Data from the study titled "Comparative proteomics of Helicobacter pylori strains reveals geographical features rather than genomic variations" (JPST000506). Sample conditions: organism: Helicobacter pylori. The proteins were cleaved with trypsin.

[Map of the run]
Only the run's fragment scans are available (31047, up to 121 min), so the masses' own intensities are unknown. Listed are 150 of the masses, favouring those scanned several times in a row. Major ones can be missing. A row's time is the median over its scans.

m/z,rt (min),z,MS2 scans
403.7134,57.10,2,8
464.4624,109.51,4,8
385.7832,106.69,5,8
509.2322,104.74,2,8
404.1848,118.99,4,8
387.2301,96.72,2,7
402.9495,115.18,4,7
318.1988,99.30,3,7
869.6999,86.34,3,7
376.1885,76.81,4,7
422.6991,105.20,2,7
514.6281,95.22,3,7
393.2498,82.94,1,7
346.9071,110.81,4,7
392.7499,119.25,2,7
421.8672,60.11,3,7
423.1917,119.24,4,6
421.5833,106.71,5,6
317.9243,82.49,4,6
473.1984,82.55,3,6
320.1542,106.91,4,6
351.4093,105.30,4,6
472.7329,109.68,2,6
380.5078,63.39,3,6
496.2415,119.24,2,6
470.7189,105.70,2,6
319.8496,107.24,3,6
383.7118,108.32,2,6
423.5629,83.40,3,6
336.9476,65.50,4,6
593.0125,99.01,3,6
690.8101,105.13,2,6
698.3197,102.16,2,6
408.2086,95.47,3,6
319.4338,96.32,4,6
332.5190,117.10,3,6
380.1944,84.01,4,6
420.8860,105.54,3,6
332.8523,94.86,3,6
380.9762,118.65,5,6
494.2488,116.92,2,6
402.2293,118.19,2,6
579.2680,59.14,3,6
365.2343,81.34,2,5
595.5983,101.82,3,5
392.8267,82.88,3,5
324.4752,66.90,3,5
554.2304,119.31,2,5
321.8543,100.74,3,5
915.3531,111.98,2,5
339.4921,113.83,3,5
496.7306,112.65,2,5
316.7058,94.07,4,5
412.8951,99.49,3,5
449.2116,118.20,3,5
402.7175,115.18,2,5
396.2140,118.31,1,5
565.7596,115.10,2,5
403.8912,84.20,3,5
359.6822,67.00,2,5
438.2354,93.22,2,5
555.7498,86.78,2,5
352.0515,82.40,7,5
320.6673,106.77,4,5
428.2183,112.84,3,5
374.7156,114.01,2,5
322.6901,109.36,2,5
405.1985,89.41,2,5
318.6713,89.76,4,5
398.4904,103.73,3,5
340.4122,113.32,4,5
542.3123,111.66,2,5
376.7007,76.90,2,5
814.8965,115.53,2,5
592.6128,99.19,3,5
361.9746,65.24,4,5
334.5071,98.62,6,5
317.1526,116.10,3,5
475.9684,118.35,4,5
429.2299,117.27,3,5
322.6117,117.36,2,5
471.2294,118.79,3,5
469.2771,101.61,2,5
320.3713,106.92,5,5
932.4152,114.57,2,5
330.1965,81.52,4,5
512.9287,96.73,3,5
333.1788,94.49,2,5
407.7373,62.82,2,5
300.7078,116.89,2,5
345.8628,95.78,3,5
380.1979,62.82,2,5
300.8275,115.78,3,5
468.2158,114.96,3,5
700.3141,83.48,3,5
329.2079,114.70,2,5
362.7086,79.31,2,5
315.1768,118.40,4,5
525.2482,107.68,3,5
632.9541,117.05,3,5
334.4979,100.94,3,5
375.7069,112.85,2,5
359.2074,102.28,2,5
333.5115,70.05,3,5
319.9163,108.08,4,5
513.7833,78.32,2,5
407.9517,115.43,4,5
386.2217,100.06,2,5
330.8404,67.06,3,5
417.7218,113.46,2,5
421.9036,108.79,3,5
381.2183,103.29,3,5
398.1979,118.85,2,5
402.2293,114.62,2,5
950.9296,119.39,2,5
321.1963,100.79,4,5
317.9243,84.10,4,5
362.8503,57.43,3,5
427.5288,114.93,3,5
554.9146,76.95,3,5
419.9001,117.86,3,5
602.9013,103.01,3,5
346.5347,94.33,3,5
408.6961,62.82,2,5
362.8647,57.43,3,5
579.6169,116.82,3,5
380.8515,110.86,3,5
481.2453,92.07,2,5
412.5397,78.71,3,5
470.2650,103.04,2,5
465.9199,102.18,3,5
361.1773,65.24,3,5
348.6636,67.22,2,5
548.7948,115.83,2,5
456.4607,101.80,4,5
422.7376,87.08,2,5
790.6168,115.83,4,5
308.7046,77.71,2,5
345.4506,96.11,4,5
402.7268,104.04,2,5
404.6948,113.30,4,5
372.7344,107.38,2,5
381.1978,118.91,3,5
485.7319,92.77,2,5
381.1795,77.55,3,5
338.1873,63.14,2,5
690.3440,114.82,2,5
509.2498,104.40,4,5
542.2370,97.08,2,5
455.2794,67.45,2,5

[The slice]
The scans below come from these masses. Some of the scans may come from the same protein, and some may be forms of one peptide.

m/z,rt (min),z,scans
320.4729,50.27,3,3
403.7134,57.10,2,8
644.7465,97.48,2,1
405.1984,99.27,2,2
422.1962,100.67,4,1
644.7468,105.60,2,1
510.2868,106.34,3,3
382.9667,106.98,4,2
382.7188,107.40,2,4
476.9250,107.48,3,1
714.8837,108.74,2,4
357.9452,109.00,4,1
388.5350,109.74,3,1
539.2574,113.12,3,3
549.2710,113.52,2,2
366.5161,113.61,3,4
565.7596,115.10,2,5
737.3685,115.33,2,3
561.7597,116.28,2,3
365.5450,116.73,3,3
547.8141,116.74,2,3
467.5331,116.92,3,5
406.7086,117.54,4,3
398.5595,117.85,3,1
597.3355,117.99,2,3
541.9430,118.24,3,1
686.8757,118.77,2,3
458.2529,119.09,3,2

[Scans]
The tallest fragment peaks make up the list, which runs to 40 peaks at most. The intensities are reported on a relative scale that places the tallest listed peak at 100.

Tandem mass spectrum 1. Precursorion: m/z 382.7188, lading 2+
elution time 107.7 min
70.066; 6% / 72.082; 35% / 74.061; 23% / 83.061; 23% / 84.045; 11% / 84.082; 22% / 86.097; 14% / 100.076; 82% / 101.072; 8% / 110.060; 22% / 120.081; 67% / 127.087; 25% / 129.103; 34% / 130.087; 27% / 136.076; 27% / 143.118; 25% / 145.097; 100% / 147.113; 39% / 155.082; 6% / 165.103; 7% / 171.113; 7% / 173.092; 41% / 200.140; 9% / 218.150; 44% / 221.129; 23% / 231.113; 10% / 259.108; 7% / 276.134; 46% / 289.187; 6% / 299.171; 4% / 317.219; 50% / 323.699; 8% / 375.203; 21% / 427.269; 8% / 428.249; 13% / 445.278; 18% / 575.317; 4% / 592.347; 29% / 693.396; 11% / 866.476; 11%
Fragment ions: 147.113: y1 +K, 218.150: y2 +A, 317.219: y3 +V, 445.278: y4 +Q, 592.347: y5 +F, 693.396: y6 +T, 173.092: b2 +AT, 129.103: y1-H2O, 130.087: y1-NH3, 200.140: y2-H2O, 427.269: y4-H2O, 428.249: y4-NH3, 575.317: y5-NH3, 155.082: b2-H2O, 145.097: a2, 143.118: VA-CO internal, 171.113: VA internal, 276.134: FQ internal, 299.171: QVA internal, 375.203: FQV internal, 72.082: Imm-V, 74.061: Imm-T, 84.045: Imm-Q-NH3, 84.082: Imm-K-NH3, 101.072: Imm-Q, 120.081: Imm-F
Candidates:
  ATFQVAK (very high)
Source protein: RidA family protein (F7218_04450, A0A0L0PCU3) (or a close relative)

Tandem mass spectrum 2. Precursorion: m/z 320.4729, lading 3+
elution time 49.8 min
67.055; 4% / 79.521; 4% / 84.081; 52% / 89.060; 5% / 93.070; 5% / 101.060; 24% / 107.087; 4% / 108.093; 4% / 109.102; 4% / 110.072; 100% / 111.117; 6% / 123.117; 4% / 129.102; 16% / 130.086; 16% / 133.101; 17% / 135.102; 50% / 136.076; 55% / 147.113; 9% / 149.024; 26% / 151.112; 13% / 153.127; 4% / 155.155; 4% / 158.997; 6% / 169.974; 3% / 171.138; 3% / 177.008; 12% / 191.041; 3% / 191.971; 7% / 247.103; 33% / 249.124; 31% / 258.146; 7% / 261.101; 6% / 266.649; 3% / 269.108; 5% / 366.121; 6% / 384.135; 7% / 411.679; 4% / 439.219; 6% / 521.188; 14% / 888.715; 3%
Fragment ions: 147.113: y1 +K, 439.219: y3 +YE, 411.679: y6^2+ +MDH, 269.108: b2 +HM, 384.135: b3 +D, 521.188: b4 +H, 261.101: b4^2+, 129.102: y1-H2O, 130.086: y1-NH3, 258.146: y2-H2O, 366.121: b3-H2O, 84.081: Imm-K-NH3, 110.072: Imm-H, 136.076: Imm-Y
Candidates:
  HMDHYEK (very high)
Source protein: Neuraminyllactose-binding hemagglutinin (F7218_05985, A0A7K1P149)

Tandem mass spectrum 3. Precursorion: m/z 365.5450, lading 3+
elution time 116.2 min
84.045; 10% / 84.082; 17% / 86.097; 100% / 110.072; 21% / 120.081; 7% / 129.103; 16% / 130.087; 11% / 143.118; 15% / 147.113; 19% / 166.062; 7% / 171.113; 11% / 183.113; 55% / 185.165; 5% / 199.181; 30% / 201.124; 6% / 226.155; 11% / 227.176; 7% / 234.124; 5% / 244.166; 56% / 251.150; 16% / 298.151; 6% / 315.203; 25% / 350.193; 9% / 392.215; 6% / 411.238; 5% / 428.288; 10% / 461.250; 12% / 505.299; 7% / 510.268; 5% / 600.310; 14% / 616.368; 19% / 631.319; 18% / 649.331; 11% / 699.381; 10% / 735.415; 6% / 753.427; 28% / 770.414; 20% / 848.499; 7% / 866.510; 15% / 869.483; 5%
Fragment ions: 147.113: y1 +K, 244.166: y2 +P, 315.203: y3 +A, 428.288: y4 +L, 616.368: y6 +ST, 753.427: y7 +H, 866.510: y8 +I, 129.103: y1-H2O, 130.087: y1-NH3, 226.155: y2-H2O, 735.415: y7-H2O, 848.499: y8-H2O, 461.250: b4-H2O, 649.331: b6-H2O, 201.124: a2, 251.150: IH internal, 84.045: Imm-E-H2O, 84.082: Imm-K-NH3, 86.097: Imm-L/I, 110.072: Imm-H
Candidates:
  EVIHSTLAPK (very high)
Source protein: RidA family protein (F7218_04450, A0A0L0PCU3) (or a close relative)
Likely also present: LIVAVAHSSAK/3 at m/z 365.89, with 227.176: b2, 392.215: y4, 600.310: y6, 699.381: y7, 770.414: y8, 869.483: y9

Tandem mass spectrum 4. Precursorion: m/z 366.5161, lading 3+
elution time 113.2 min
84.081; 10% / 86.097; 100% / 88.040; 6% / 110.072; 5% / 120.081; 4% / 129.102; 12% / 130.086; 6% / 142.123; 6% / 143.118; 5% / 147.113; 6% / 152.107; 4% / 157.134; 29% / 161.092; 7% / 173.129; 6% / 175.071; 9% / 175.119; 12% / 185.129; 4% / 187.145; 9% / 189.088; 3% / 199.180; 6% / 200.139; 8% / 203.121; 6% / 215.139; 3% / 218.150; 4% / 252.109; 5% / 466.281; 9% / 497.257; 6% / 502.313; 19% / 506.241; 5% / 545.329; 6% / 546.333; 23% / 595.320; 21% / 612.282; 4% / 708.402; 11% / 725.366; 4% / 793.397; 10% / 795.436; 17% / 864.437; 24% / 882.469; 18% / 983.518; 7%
Fragment ions: 175.119: y1 +R, 497.257: y4 +AHN, 612.282: y5 +D, 725.366: y6 +L, 88.040: a1, 175.071: a2, 86.097: Imm-L/I, 110.072: Imm-H
Candidates:
  DSGILDAHNR (high)
Source protein: a variant or close relative of 3-oxoacyl-[acyl-carrier-protein] synthase 2 (RGC53_01355, A0AAW8XBK7)

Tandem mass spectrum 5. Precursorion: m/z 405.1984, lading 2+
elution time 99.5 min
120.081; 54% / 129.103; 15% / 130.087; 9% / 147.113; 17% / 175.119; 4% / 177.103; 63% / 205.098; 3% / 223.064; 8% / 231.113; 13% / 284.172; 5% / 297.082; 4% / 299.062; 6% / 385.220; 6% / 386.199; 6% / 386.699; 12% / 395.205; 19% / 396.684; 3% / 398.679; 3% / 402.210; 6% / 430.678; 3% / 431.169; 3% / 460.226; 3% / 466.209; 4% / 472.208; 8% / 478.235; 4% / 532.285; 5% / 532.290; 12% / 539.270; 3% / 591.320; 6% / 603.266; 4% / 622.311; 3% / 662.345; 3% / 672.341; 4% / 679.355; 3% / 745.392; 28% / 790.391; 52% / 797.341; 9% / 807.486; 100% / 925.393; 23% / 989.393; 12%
Fragment ions: 147.113: y1 +K, 478.235: y4 +EMA, 591.320: y5 +L, 662.345: y6 +A, 129.103: y1-H2O, 130.087: y1-NH3, 460.226: y4-H2O, 396.684: precursor-NH3^2+
Candidates:
  M[Oxidation]ALEMAK (high)
Source protein: 3-oxoacyl-[acyl-carrier-protein] synthase 2 (RGC53_01355, A0AAW8XBK7)

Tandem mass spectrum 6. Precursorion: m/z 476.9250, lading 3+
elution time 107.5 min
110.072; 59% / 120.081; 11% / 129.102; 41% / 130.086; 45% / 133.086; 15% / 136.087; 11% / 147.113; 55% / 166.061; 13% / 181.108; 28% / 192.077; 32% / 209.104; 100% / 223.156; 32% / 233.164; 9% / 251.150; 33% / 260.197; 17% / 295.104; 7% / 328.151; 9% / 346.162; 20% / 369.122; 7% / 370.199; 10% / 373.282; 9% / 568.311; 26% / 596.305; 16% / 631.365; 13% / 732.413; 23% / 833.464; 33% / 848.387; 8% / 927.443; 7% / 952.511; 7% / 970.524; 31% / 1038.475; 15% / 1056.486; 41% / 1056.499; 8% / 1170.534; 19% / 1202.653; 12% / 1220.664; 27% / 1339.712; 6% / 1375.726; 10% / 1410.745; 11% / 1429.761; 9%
Fragment ions: 147.113: y1 +K, 260.197: y2 +L, 373.282: y3 +L, 631.365: y5 +EE, 732.413: y6 +T, 833.464: y7 +T, 970.524: y8 +H, 1220.664: y10 +HI, 209.104: b2 +AH, 346.162: b3 +H, 596.305: b5 +IH, 927.443: b8 +TTE, 1056.486: b9 +E, 129.102: y1-H2O, 130.086: y1-NH3, 952.511: y8-H2O, 1202.653: y10-H2O, 1339.712: y11-H2O, 328.151: b3-H2O, 1038.475: b9-H2O, 181.108: a2, 568.311: a5, 223.156: HI-CO internal, 251.150: HI internal, 110.072: Imm-H
Candidates:
  AHHIHTTEELLK (very high)
Source protein: a variant or close relative of Elongation factor Ts (tsf, P55975)

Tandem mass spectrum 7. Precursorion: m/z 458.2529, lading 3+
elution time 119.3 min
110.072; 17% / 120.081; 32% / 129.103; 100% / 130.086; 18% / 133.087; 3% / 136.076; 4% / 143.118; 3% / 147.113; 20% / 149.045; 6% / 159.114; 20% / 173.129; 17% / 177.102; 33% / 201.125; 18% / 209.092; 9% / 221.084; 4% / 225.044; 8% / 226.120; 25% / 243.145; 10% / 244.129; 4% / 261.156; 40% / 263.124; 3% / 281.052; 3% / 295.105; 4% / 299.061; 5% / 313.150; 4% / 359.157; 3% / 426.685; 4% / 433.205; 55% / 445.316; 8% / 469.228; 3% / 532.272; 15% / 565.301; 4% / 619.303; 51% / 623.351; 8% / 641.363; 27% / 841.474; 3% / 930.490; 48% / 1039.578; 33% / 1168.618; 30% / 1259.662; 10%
Fragment ions: 147.113: y1 +K, 261.156: y2 +N, 433.205: y4 +GD, 532.272: y5 +V, 619.303: y6 +S, 930.490: y9 +PTI, 1259.662: y12 +SNK, 201.125: b2 +LS, 641.363: b6, 841.474: b8 +IS, 129.103: y1-H2O, 130.086: y1-NH3, 243.145: y2-H2O, 244.129: y2-NH3, 359.157: y3-NH3, 623.351: b6-H2O, 173.129: a2
Candidates:
  LSNKPTISVGDNK (very high)
Source protein: Malonyl CoA-acyl carrier protein transacylase (fabD, A0AAW8XGY9)

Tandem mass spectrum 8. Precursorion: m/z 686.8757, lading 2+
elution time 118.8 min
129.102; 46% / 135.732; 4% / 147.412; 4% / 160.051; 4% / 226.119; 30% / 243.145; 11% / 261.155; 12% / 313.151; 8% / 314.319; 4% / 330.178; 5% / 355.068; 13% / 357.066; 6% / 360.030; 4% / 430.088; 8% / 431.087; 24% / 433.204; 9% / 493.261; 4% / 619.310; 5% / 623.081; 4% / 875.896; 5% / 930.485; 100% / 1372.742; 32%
The same neutral mass as scan 7, in a different charge state. Shared peaks include scan 7's y2, y4, y6 and y9.
Fragment ions: 261.155: y2 +NK, 433.204: y4 +GD, 619.310: y6 +SV, 930.485: y9 +PTI, 129.102: y1-H2O, 243.145: y2-H2O, 1372.742: precursor, 330.178: SNK internal
Candidates:
  LSNKPTISVGDNK (high)
Source protein: Malonyl CoA-acyl carrier protein transacylase (fabD, A0AAW8XGY9)

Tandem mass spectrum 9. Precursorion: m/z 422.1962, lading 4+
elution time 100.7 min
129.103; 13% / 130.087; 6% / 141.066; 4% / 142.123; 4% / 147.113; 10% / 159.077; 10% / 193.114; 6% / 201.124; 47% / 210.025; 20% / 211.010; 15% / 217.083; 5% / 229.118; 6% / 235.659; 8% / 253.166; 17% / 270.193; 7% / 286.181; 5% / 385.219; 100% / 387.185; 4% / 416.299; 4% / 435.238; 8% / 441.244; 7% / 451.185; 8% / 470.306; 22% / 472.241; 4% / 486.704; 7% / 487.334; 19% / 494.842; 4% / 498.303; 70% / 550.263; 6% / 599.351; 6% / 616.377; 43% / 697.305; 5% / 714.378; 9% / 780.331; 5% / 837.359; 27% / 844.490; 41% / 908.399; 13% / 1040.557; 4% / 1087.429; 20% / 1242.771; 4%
Fragment ions: 147.113: y1 +K, 435.238: y3 +C[Carbamidomethyl]K, 550.263: y4 +D, 697.305: y5 +M[Oxidation], 451.185: y7^2+ +GM[Oxidation], 486.704: y8^2+ +A, 1087.429: y9 +D, 270.193: b2 +LR, 385.219: b3 +D, 193.114: b3^2+, 498.303: b4 +L, 599.351: b5 +T, 714.378: b6 +D, 129.103: y1-H2O, 130.087: y1-NH3, 837.359: y7-CH4SO, 908.399: y8-CH4SO, 253.166: b2-NH3, 470.306: a4, 201.124: DL-CO internal, 217.083: TD internal, 229.118: DL internal
Candidates:
  LRDLTDAGM[Oxidation]M[Oxidation]DC[Carbamidomethyl]KK (very high)
Source protein: Elongation factor Ts (tsf, P55975)

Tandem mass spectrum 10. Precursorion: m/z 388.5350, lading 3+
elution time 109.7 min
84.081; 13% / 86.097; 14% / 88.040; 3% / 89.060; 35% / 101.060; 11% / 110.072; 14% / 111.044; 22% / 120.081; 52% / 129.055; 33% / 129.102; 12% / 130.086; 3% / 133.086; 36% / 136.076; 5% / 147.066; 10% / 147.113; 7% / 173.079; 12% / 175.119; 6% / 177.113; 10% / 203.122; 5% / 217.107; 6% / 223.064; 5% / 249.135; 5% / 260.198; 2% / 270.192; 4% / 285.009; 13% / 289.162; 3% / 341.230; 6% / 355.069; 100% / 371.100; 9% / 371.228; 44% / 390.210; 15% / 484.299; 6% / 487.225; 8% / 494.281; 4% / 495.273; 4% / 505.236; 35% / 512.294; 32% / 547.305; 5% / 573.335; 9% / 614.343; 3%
Fragment ions: 175.119: y1 +R, 289.162: y2 +N, 390.210: y3 +T, 505.236: y4 +D, 270.192: b2 +RL, 341.230: b3 +A, 512.294: b5 +NG, 487.225: y4-H2O, 494.281: b5-H2O, 484.299: a5, 86.097: Imm-L/I, 88.040: Imm-D, 120.081: Imm-F
Candidates:
  RLANGFDTNR (very high)
Source protein: DNA repair protein RadA (radA, P56148)

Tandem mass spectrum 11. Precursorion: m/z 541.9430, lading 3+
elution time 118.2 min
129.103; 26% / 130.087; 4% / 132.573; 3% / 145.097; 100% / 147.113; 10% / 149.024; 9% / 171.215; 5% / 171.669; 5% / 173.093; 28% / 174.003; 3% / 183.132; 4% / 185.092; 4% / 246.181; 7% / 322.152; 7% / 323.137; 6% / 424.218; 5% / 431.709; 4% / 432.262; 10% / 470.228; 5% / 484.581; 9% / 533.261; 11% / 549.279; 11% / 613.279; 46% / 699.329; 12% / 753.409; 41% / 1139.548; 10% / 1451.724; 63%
Fragment ions: 147.113: y1 +K, 246.181: y2 +V, 432.262: y3 +W, 753.409: y6 +PSH, 1139.548: y9 +EEQ, 1451.724: y12 +PSK, 484.581: y12^3+, 173.093: b2 +TA, 129.103: y1-H2O, 130.087: y1-NH3, 145.097: a2, 185.092: PS internal, 322.152: PSH internal, 699.329: PSKEEQ internal
Candidates:
  TAPSKEEQPSHWVK (high)
Source protein: Acetyl-coenzyme A carboxylase carboxyl transferase subunit beta (accD, A0ABD6QZ37)

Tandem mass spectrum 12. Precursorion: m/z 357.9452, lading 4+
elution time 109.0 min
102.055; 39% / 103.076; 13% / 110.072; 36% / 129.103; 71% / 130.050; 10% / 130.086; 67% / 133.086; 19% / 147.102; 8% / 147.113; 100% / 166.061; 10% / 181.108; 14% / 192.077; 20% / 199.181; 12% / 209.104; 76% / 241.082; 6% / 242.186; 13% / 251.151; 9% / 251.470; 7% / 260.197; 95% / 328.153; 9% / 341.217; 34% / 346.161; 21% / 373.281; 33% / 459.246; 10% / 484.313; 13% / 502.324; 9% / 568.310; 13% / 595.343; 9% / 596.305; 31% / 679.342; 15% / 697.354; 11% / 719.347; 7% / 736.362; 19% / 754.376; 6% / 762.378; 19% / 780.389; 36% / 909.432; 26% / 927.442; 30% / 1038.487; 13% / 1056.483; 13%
The same neutral mass as scan 6, in a different charge state, but 2 min later. The peaks in common include scan 6's b2, b3, b5, b8, b9, y1, y2 and y3.
Fragment ions: 147.113: y1 +K, 260.197: y2 +L, 373.281: y3 +L, 502.324: y4 +E, 209.104: b2 +AH, 346.161: b3 +H, 459.246: b4 +I, 596.305: b5 +H, 697.354: b6 +T, 927.442: b8 +TE, 1056.483: b9 +E, 129.103: y1-H2O, 130.086: y1-NH3, 242.186: y2-H2O, 484.313: y4-H2O, 328.153: b3-H2O, 679.342: b6-H2O, 780.389: b7-H2O, 909.432: b8-H2O, 181.108: a2, 568.310: a5, 251.151: HI internal, 102.055: Imm-E, 110.072: Imm-H
Candidates:
  AHHIHTTEELLK (very high)
Source protein: a variant or close relative of Elongation factor Ts (tsf, P55975)

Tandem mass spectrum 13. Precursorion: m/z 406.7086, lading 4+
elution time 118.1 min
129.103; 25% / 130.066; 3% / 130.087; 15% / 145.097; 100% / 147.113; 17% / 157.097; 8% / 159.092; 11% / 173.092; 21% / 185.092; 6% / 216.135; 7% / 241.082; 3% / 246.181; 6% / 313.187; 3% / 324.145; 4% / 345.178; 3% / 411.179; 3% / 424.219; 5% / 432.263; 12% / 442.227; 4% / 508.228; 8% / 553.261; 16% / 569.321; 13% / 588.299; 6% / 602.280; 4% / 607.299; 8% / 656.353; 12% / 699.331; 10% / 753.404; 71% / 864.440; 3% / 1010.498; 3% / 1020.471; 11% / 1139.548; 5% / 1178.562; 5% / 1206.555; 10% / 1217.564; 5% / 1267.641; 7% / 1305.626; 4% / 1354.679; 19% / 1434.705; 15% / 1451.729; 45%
Same neutral mass as scan 11, at another charge and at about the same time. Recurring here: that scan's b2, y1, y2, y3, y6, y9 and y12.
Fragment ions: 147.113: y1 +K, 246.181: y2 +V, 432.263: y3 +W, 569.321: y4 +H, 656.353: y5 +S, 753.404: y6 +P, 1010.498: y8 +EQ, 1139.548: y9 +E, 1267.641: y10 +K, 1354.679: y11 +S, 1451.729: y12 +P, 173.092: b2 +TA, 129.103: y1-H2O, 130.087: y1-NH3, 864.440: y7-NH3, 1434.705: y12-NH3, 145.097: a2, 157.097: PS-CO internal, 185.092: PS internal, 216.135: SK internal, 313.187: PSK internal, 324.145: HW internal, 345.178: SKE internal, 411.179: SHW internal, 442.227: PSKE internal, 508.228: PSHW internal, 607.299: PSHWV internal, 699.331: PSKEEQ internal, 159.092: Imm-W
Candidates:
  TAPSKEEQPSHWVK (very high)
Source protein: Acetyl-coenzyme A carboxylase carboxyl transferase subunit beta (accD, A0ABD6QZ37)

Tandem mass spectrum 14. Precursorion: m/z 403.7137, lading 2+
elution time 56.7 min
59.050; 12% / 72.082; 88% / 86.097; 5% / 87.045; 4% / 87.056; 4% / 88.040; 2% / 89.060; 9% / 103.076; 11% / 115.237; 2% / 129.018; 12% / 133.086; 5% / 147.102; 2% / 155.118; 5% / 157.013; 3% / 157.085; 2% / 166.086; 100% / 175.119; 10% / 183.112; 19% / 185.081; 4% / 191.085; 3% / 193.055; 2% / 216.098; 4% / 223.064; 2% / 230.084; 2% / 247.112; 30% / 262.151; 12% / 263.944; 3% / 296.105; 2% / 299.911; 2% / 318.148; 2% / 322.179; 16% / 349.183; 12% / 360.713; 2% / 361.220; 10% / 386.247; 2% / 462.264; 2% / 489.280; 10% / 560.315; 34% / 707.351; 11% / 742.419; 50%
Fragment ions: 175.119: y1 +R, 262.151: y2 +S, 361.220: y3 +V, 489.280: y4 +Q, 560.315: y5 +A, 707.351: y6 +M[Oxidation], 247.112: b2 +VM[Oxidation], 318.148: b3 +A, 183.112: b2-CH4SO, 72.082: Imm-V
Candidates:
  VM[Oxidation]AQVSR (very high)
Source protein: Neuraminyllactose-binding hemagglutinin (F7218_05985, A0A7K1P149)

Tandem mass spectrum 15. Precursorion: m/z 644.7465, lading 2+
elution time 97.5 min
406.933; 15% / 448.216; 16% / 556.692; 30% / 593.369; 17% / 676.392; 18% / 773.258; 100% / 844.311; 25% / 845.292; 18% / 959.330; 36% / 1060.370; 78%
Fragment ions: 773.258: y6, 844.311: y7 +A, 959.330: y8 +D, 1060.370: y9 +T
Candidates:
  DLTDAGM[Oxidation]M[Oxidation]DC[Carbamidomethyl]K (high)
Source protein: Elongation factor Ts (tsf, P55975)

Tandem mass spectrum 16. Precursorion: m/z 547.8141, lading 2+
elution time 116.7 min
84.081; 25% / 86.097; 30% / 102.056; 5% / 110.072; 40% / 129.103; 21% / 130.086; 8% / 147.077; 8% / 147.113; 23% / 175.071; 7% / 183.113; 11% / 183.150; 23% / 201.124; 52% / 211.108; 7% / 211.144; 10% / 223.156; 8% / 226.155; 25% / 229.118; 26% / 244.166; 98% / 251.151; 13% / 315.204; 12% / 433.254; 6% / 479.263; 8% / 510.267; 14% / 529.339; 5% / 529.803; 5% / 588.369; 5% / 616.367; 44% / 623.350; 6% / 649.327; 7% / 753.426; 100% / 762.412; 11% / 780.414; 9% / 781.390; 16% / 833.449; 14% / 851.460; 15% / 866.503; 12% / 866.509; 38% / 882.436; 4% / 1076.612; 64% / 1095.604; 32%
Same neutral mass as scan 3, in a different charge state. The peaks in common include scan 3's y1, y2, y3, y6, y7 and y8.
Fragment ions: 147.113: y1 +K, 244.166: y2 +P, 315.204: y3 +A, 529.339: y5 +TL, 616.367: y6 +S, 753.426: y7 +H, 866.509: y8 +I, 229.118: b2 +EV, 479.263: b4 +IH, 851.460: b8, 129.103: y1-H2O, 130.086: y1-NH3, 226.155: y2-H2O, 211.108: b2-H2O, 649.327: b6-H2O, 762.412: b7-H2O, 833.449: b8-H2O, 102.056: a1, 201.124: a2, 223.156: IH-CO internal, 251.151: IH internal, 84.081: Imm-K-NH3, 86.097: Imm-L/I, 110.072: Imm-H
Candidates:
  EVIHSTLAPK (very high)
Source protein: RidA family protein (F7218_04450, A0A0L0PCU3) (or a close relative)

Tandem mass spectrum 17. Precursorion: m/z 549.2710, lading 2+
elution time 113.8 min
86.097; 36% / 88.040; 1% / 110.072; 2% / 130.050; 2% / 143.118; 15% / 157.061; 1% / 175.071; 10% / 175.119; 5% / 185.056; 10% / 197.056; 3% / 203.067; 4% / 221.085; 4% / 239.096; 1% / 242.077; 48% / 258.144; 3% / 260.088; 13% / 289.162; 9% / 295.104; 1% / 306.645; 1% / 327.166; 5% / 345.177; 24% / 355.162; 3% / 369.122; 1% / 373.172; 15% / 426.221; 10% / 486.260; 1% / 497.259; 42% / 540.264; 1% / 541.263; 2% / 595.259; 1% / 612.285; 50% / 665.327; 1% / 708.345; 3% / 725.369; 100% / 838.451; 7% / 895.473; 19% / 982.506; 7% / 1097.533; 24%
Same neutral mass as scan 4, in a different charge state. Recurring here: scan 4's y1, y4, y5 and y6.
Fragment ions: 175.119: y1 +R, 289.162: y2 +N, 426.221: y3 +H, 497.259: y4 +A, 612.285: y5 +D, 306.645: y5^2+, 725.369: y6 +L, 838.451: y7 +I, 895.473: y8 +G, 982.506: y9 +S, 203.067: b2 +DS, 260.088: b3 +G, 373.172: b4 +I, 486.260: b5 +L, 595.259: y5-NH3, 708.345: y6-NH3, 185.056: b2-H2O, 242.077: b3-H2O, 355.162: b4-H2O, 88.040: a1, 175.071: a2, 345.177: a4, 540.264: precursor-H2O^2+, 1097.533: precursor, 258.144: SGI internal, 86.097: Imm-L/I, 110.072: Imm-H
Candidates:
  DSGILDAHNR (very high)
Source protein: a variant or close relative of 3-oxoacyl-[acyl-carrier-protein] synthase 2 (RGC53_01355, A0AAW8XBK7)

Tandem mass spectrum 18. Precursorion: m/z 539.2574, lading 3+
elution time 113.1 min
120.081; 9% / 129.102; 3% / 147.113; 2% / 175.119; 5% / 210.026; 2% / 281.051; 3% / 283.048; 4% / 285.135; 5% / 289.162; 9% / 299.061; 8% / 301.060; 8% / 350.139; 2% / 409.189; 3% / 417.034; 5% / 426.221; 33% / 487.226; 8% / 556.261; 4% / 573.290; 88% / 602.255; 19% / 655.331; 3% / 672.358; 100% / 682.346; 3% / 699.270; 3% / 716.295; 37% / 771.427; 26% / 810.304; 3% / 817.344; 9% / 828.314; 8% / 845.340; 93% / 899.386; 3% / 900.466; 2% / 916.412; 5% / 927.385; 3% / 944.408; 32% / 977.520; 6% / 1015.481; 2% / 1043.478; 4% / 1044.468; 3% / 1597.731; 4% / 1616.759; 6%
Fragment ions: 175.119: y1 +R, 289.162: y2 +N, 426.221: y3 +H, 573.290: y4 +F, 672.358: y5 +V, 771.427: y6 +V, 900.466: y7 +E, 487.226: b5, 602.255: b6 +D, 716.295: b7 +N, 845.340: b8 +E, 944.408: b9 +V, 1043.478: b10 +V, 556.261: y4-NH3, 655.331: y5-NH3, 699.270: b7-NH3, 350.139: b7-NH3^2+, 828.314: b8-NH3, 927.385: b9-NH3, 817.344: a8, 916.412: a9, 1015.481: a10, 285.135: FH internal, 120.081: Imm-F
Candidates:
  SRGADDNEVVFHNR (very high)
Source protein: a variant or close relative of Adenylate kinase (adk, P56104)

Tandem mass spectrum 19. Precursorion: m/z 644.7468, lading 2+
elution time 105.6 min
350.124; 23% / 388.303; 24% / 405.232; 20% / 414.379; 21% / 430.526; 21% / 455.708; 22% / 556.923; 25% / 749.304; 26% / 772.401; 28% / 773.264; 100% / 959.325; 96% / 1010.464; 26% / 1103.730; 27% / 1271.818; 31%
Fragment ions: 773.264: y6, 959.325: y8 +DA
Candidates:
  DLTDAGM[Oxidation]M[Oxidation]DC[Carbamidomethyl]K (low)
Source protein: Elongation factor Ts (tsf, P55975), if the peptide is right

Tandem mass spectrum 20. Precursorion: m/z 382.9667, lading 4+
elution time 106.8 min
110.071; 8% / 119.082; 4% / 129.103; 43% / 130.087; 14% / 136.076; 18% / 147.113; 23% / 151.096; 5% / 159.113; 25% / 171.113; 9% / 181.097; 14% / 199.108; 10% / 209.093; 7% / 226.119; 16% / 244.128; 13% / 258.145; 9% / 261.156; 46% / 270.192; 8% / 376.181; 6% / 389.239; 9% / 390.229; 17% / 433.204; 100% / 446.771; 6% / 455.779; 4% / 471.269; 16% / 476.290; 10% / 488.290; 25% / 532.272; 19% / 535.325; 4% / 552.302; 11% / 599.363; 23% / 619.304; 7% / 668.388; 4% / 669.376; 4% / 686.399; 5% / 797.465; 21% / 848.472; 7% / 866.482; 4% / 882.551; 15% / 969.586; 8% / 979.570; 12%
Against scan 7, this peptide measures about 156.10 Da heavier. The peaks in common include scan 7's y1, y2, y4, y5 and y6. Moved by the same mass: scan 7's b6 to 797.465 (b7 here).
Fragment ions: 147.113: y1 +K, 261.156: y2 +N, 376.181: y3 +D, 433.204: y4 +G, 532.272: y5 +V, 619.304: y6 +S, 270.192: b2 +RL, 471.269: b4 +SN, 599.363: b5 +K, 797.465: b7 +PT, 455.779: b8^2+ +I, 129.103: y1-H2O, 130.087: y1-NH3, 244.128: y2-NH3, 390.229: b7-H2O^2+, 446.771: b8-H2O^2+, 979.570: b9-H2O, 171.113: PT-CO internal, 181.097: PT-H2O internal, 199.108: PT internal
Candidates:
  RLSNKPTISVGDNK (very high)
Source protein: Malonyl CoA-acyl carrier protein transacylase (fabD, A0AAW8XGY9)

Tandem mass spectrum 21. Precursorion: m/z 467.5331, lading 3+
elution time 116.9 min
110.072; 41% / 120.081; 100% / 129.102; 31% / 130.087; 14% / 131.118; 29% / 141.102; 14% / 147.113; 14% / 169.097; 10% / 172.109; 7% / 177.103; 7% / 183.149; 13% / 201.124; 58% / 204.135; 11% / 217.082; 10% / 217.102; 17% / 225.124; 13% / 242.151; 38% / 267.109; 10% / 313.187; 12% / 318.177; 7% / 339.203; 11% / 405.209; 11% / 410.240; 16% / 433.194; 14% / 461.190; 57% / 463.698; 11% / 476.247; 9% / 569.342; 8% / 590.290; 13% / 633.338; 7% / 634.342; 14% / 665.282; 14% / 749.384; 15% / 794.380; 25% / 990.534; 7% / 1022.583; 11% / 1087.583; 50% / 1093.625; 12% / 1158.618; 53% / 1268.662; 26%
Fragment ions: 147.113: y1 +K, 129.102: y1-H2O, 130.087: y1-NH3, 201.124: a2
Candidates:
  DLTDAGMM[Oxidation]DC[Carbamidomethyl]KK (very low)
  DLTDAGM[Oxidation]MDC[Carbamidomethyl]KK (very low)
Too few site-determining ions to place the modification firmly.
Source protein: Elongation factor Ts (tsf, P55975), if the peptide is right
Likely also present: HEGHFGFNASNGK/3 at m/z 467.88, with 204.135: y2, 267.109: b2, 318.177: y3, 405.209: y4, 461.190: b4, 476.247: y5, 590.290: y6, 665.282: b6, 794.380: y8

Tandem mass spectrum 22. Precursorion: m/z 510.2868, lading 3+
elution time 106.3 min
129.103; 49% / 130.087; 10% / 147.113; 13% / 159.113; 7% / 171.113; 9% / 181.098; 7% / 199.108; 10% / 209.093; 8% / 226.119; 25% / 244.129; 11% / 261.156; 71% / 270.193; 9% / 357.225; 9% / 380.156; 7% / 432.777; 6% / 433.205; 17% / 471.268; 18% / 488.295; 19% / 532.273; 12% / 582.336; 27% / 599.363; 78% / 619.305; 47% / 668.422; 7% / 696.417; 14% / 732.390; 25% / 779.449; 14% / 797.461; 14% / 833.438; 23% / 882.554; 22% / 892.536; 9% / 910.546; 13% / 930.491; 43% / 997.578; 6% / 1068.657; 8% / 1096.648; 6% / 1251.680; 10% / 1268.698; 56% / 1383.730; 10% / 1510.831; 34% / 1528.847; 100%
The same neutral mass as scan 20, at another charge and at about the same time. Recurring here: that scan's b4, b5, b7, y1, y2, y4, y5 and y6.
Fragment ions: 147.113: y1 +K, 261.156: y2 +N, 433.205: y4 +GD, 532.273: y5 +V, 619.305: y6 +S, 732.390: y7 +I, 833.438: y8 +T, 930.491: y9 +P, 270.193: b2 +RL, 357.225: b3 +S, 471.268: b4 +N, 599.363: b5 +K, 696.417: b6 +P, 797.461: b7 +T, 910.546: b8 +I, 997.578: b9 +S, 1096.648: b10 +V, 1268.698: b12 +GD, 129.103: y1-H2O, 130.087: y1-NH3, 244.129: y2-NH3, 582.336: b5-NH3, 779.449: b7-H2O, 892.536: b8-H2O, 1251.680: b12-NH3, 668.422: a6, 882.554: a8, 1068.657: a10, 1528.847: precursor, 171.113: PT-CO internal, 181.098: PT-H2O internal, 199.108: PT internal
Candidates:
  RLSNKPTISVGDNK (very high)
Source protein: Malonyl CoA-acyl carrier protein transacylase (fabD, A0AAW8XGY9)

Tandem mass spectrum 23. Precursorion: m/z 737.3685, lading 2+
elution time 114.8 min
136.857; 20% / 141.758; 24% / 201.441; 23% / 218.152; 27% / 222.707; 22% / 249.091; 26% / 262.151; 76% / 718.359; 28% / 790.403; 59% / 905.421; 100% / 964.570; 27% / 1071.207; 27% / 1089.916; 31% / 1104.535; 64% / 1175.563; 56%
Fragment ions: 262.151: y2 +SR, 790.403: y7, 1104.535: y10 +AQD, 1175.563: y11 +A
Candidates:
  AVQAAQDGQTLESR (high)
Source protein: Flagellin B (flaB, Q9ZMV8)

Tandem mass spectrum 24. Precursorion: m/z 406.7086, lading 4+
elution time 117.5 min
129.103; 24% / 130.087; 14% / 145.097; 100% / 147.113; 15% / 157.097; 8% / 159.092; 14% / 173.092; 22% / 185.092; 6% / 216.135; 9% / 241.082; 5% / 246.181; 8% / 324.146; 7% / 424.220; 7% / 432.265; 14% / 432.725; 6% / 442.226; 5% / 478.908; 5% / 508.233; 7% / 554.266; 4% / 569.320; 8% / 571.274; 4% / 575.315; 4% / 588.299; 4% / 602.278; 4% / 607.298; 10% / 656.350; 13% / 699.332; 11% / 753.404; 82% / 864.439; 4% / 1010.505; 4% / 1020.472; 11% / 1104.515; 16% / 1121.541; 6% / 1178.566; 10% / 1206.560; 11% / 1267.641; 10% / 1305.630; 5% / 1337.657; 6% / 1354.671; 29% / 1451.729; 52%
Same precursor as scan 13. The peaks in common include scan 13's y3, y4, y5, y6, y8, y10, y11 and y12.
Fragment ions: 147.113: y1 +K, 246.181: y2 +V, 432.265: y3 +W, 569.320: y4 +H, 656.350: y5 +S, 753.404: y6 +P, 1010.505: y8 +EQ, 1267.641: y10 +KE, 1354.671: y11 +S, 1451.729: y12 +P, 173.092: b2 +TA, 129.103: y1-H2O, 130.087: y1-NH3, 864.439: y7-NH3, 432.725: y7-NH3^2+, 1121.541: y9-H2O, 1337.657: y11-NH3, 145.097: a2, 157.097: PS-CO internal, 185.092: PS internal, 216.135: SK internal, 324.146: HW internal, 442.226: PSKE internal, 508.233: PSHW internal, 571.274: PSKEE internal, 607.298: PSHWV internal, 699.332: PSKEEQ internal, 159.092: Imm-W
Candidates:
  TAPSKEEQPSHWVK (very high)
Source protein: Acetyl-coenzyme A carboxylase carboxyl transferase subunit beta (accD, A0ABD6QZ37)

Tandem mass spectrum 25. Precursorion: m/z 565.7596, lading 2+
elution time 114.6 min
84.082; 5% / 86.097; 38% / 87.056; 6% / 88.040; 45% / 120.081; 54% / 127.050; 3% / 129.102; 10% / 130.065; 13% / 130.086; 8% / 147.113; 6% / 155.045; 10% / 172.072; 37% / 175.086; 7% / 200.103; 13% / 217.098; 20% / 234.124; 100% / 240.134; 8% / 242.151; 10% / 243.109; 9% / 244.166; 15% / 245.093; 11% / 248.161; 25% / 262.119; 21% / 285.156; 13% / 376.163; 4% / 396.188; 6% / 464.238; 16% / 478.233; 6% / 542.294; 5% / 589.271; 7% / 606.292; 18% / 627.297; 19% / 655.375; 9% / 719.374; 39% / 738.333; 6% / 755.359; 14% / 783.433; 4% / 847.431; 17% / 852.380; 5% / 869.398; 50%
Fragment ions: 147.113: y1 +K, 248.161: y2 +T, 464.238: y4 +SE, 627.297: y5 +Y, 755.359: y6 +Q, 869.398: y7 +N, 262.119: b2 +NF, 376.163: b3 +N, 129.102: y1-H2O, 130.086: y1-NH3, 738.333: y6-NH3, 852.380: y7-NH3, 245.093: b2-NH3, 87.056: a1, 234.124: a2, 243.109: NQ internal, 84.082: Imm-K-NH3, 120.081: Imm-F
Candidates:
  NFNQYSETK (very high)
Source protein: Uncharacterized protein (F7218_07575, A0A7K1P1W6)

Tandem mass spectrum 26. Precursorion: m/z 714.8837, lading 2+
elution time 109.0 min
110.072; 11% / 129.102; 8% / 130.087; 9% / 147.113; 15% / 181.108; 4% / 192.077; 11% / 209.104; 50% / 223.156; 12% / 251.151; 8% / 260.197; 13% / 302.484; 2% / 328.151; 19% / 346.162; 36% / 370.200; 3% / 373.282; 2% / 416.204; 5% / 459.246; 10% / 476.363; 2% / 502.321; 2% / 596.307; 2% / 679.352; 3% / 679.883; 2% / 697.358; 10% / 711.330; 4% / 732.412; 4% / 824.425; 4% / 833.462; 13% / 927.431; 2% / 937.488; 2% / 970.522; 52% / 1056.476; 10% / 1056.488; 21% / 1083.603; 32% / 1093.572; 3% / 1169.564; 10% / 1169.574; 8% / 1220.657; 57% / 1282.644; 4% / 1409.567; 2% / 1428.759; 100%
The same neutral mass as scan 6, in a different charge state, but 2 min later. Shared peaks include that scan's b9, y1, y2, y3, y6, y7, y8 and y10.
Fragment ions: 147.113: y1 +K, 260.197: y2 +L, 373.282: y3 +L, 502.321: y4 +E, 732.412: y6 +TE, 833.462: y7 +T, 970.522: y8 +H, 1083.603: y9 +I, 1220.657: y10 +H, 209.104: b2 +AH, 346.162: b3 +H, 459.246: b4 +I, 596.307: b5 +H, 697.358: b6 +T, 927.431: b8 +TE, 1056.488: b9 +E, 1169.574: b10 +L, 1282.644: b11 +L, 129.102: y1-H2O, 130.087: y1-NH3, 328.151: b3-H2O, 181.108: a2, 1428.759: precursor, 223.156: HI-CO internal, 251.151: HI internal, 110.072: Imm-H
Candidates:
  AHHIHTTEELLK (very high)
Source protein: a variant or close relative of Elongation factor Ts (tsf, P55975)

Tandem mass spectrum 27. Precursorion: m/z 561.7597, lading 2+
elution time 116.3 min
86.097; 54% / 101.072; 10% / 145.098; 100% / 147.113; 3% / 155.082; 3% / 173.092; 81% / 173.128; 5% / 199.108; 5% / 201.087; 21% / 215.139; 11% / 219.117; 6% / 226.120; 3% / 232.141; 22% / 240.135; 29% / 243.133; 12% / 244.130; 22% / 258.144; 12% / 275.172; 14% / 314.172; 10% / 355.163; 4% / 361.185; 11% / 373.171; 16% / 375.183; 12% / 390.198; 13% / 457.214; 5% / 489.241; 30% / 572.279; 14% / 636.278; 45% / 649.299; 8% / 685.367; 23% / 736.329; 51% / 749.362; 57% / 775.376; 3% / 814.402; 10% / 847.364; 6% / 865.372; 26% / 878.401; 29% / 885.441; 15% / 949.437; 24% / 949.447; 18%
Fragment ions: 147.113: y1 +K, 275.172: y2 +Q, 390.198: y3 +D, 649.299: y5 +C[Carbamidomethyl]V, 736.329: y6 +S, 865.372: y7 +E, 258.144: b3 +GSL, 373.171: y3-NH3, 847.364: y7-H2O, 240.135: b3-H2O, 86.097: Imm-L/I, 101.072: Imm-Q
Candidates:
  GSLESC[Carbamidomethyl]VDQK (very high)
Source protein: Uncharacterized protein (F7218_07575, A0A7K1P1W6)
Likely also present: TAAELM[Oxidation]QEGR/2 at m/z 561.27, with 173.092: b2, 232.141: y2, 244.130: b3, 361.185: y3, 489.241: y4, 636.278: y5, 749.362: y6, 878.401: y7, 949.437: y8

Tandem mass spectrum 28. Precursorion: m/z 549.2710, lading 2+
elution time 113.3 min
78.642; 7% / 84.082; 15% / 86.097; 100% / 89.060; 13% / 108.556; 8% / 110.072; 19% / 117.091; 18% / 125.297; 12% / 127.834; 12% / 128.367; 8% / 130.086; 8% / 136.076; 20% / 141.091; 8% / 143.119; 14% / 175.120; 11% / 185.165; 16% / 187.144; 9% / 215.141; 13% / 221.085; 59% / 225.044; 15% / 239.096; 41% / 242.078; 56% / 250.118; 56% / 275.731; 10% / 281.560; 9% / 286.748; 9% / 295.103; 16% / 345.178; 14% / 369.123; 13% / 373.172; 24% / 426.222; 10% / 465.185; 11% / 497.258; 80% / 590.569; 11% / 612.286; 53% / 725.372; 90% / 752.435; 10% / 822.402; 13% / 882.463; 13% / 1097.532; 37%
Same precursor as scan 17. Recurring here: that scan's b4, y1, y3, y4, y5 and y6.
Fragment ions: 175.120: y1 +R, 426.222: y3 +HN, 497.258: y4 +A, 612.286: y5 +D, 725.372: y6 +L, 373.172: b4, 242.078: b3-H2O, 345.178: a4, 1097.532: precursor, 86.097: Imm-L/I, 110.072: Imm-H
Candidates:
  DSGILDAHNR (very high)
Source protein: a variant or close relative of 3-oxoacyl-[acyl-carrier-protein] synthase 2 (RGC53_01355, A0AAW8XBK7)

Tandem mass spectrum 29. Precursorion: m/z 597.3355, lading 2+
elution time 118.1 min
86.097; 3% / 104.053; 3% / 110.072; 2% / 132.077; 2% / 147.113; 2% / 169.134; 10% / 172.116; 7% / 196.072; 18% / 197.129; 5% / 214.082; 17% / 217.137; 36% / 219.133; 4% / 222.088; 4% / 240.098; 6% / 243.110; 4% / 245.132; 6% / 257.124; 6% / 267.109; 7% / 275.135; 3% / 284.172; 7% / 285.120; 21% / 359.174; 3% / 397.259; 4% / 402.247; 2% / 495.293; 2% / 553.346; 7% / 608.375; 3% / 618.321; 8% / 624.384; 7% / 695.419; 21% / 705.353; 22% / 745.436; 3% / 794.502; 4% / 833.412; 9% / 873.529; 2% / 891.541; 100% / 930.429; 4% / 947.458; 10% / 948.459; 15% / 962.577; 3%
Fragment ions: 147.113: y1 +K, 284.172: y2 +H, 397.259: y3 +I, 553.346: y5 +GV, 624.384: y6 +A, 695.419: y7 +A, 891.541: y9 +PV, 962.577: y10 +A, 214.082: b3-H2O, 285.120: b4-H2O, 169.134: PV-CO internal, 197.129: PV internal, 495.293: PVAAGV internal, 86.097: Imm-L/I, 110.072: Imm-H
Candidates:
  GSSAPVAAGVIHK (very high)
Source protein: Ribosome-binding ATPase YchF (ychF, A0A1Q9J8R5)
Likely also present: MINQSSELNR/2 at m/z 596.29, with 245.132: b2, 359.174: b3, 402.247: y3, 618.321: y5, 705.353: y6, 833.412: y7, 947.458: y8

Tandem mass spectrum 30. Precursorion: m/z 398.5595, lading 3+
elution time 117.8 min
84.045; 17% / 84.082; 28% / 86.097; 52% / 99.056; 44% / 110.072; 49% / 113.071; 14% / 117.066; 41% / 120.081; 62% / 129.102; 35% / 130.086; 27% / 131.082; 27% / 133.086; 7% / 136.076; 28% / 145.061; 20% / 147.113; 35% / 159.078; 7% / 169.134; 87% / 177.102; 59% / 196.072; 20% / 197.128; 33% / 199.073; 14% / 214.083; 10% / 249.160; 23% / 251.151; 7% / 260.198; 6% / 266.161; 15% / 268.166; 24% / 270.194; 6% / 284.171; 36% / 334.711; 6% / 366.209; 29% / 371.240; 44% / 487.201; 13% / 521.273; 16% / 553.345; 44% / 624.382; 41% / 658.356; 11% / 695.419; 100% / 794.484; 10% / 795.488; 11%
Same neutral mass as scan 29, in a different charge state and at about the same time. The peaks in common include scan 29's y1, y2, y5, y6 and y7.
Fragment ions: 147.113: y1 +K, 284.171: y2 +H, 553.345: y5 +GVI, 624.382: y6 +A, 695.419: y7 +A, 794.484: y8 +V, 145.061: b2 +GS, 129.102: y1-H2O, 130.086: y1-NH3, 266.161: y2-H2O, 214.083: b3-H2O, 117.066: a2, 131.082: SA-CO internal, 159.078: SA internal, 169.134: PV-CO internal, 197.128: PV internal, 251.151: IH internal, 268.166: APV internal, 84.082: Imm-K-NH3, 86.097: Imm-L/I, 110.072: Imm-H
Candidates:
  GSSAPVAAGVIHK (very high)
Source protein: Ribosome-binding ATPase YchF (ychF, A0A1Q9J8R5)

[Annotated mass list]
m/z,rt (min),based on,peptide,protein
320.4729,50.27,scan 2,HMDHYEK,Neuraminyllactose-binding hemagglutinin (A0A7K1P149)
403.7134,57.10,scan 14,VM[Oxidation]AQVSR,Neuraminyllactose-binding hemagglutinin (A0A7K1P149)
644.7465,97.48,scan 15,DLTDAGM[Oxidation]M[Oxidation]DC[Carbamidomethyl]K,tsf
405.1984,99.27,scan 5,M[Oxidation]ALEMAK,3-oxoacyl-[acyl-carrier-protein] synthase 2 (A0AAW8XBK7)
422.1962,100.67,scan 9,LRDLTDAGM[Oxidation]M[Oxidation]DC[Carbamidomethyl]KK,tsf
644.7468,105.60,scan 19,DLTDAGM[Oxidation]M[Oxidation]DC[Carbamidomethyl]K (uncertain),"tsf, if the peptide is right"
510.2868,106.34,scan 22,RLSNKPTISVGDNK,fabD
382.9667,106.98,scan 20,RLSNKPTISVGDNK,fabD
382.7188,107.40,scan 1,ATFQVAK,RidA family protein (A0A0L0PCU3) (or a close relative)
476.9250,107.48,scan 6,AHHIHTTEELLK,a variant or close relative of tsf
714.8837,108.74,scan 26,AHHIHTTEELLK,a variant or close relative of tsf
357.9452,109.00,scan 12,AHHIHTTEELLK,a variant or close relative of tsf
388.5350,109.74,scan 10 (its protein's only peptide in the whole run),RLANGFDTNR,radA (rests on one peptide)
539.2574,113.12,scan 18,SRGADDNEVVFHNR,a variant or close relative of adk
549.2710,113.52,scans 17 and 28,DSGILDAHNR,a variant or close relative of 3-oxoacyl-[acyl-carrier-protein] synthase 2 (A0AAW8XBK7)
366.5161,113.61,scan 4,DSGILDAHNR,a variant or close relative of 3-oxoacyl-[acyl-carrier-protein] synthase 2 (A0AAW8XBK7)
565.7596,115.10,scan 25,NFNQYSETK,Uncharacterized protein (A0A7K1P1W6)
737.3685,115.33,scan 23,AVQAAQDGQTLESR,flaB
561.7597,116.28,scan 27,GSLESC[Carbamidomethyl]VDQK,Uncharacterized protein (A0A7K1P1W6)
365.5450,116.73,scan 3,EVIHSTLAPK,RidA family protein (A0A0L0PCU3) (or a close relative)
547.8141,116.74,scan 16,EVIHSTLAPK,RidA family protein (A0A0L0PCU3) (or a close relative)
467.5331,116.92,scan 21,DLTDAGMM[Oxidation]DC[Carbamidomethyl]KK (only a guess),"tsf, if the peptide is right"
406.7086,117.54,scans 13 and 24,TAPSKEEQPSHWVK,accD
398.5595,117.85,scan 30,GSSAPVAAGVIHK,ychF
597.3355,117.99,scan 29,GSSAPVAAGVIHK,ychF
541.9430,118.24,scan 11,TAPSKEEQPSHWVK,accD
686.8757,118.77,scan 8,LSNKPTISVGDNK,fabD
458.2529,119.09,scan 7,LSNKPTISVGDNK,fabD

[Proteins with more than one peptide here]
- Scans 1, 3 and 16: 2 peptides of RidA family protein (F7218_04450, A0A0L0PCU3). These scans cover residues 3-12 and 104-110 of its 125 residues. Each could also come from a close relative.
- Scans 2 and 14: 2 peptides of Neuraminyllactose-binding hemagglutinin (F7218_05985, A0A7K1P149). These scans cover residues 222-228 and 234-240 of its 249 residues.
- Scans 4, 5, 17 and 28: 2 peptides of 3-oxoacyl-[acyl-carrier-protein] synthase 2 (RGC53_01355, A0AAW8XBK7) or of its close relatives.
- Scans 6, 9, 12, 15 and 26: 3 peptides of Elongation factor Ts (tsf, P55975) or of its close relatives. Scans 19 and 21 may belong here too.
- Scans 7, 8, 20 and 22: 2 peptides of Malonyl CoA-acyl carrier protein transacylase (fabD, A0AAW8XGY9). These scans cover residues 283-296 of its 309 residues.
- Scans 25 and 27: 2 peptides of Uncharacterized protein (F7218_07575, A0A7K1P1W6). These scans cover residues 63-71 and 86-95 of its 289 residues.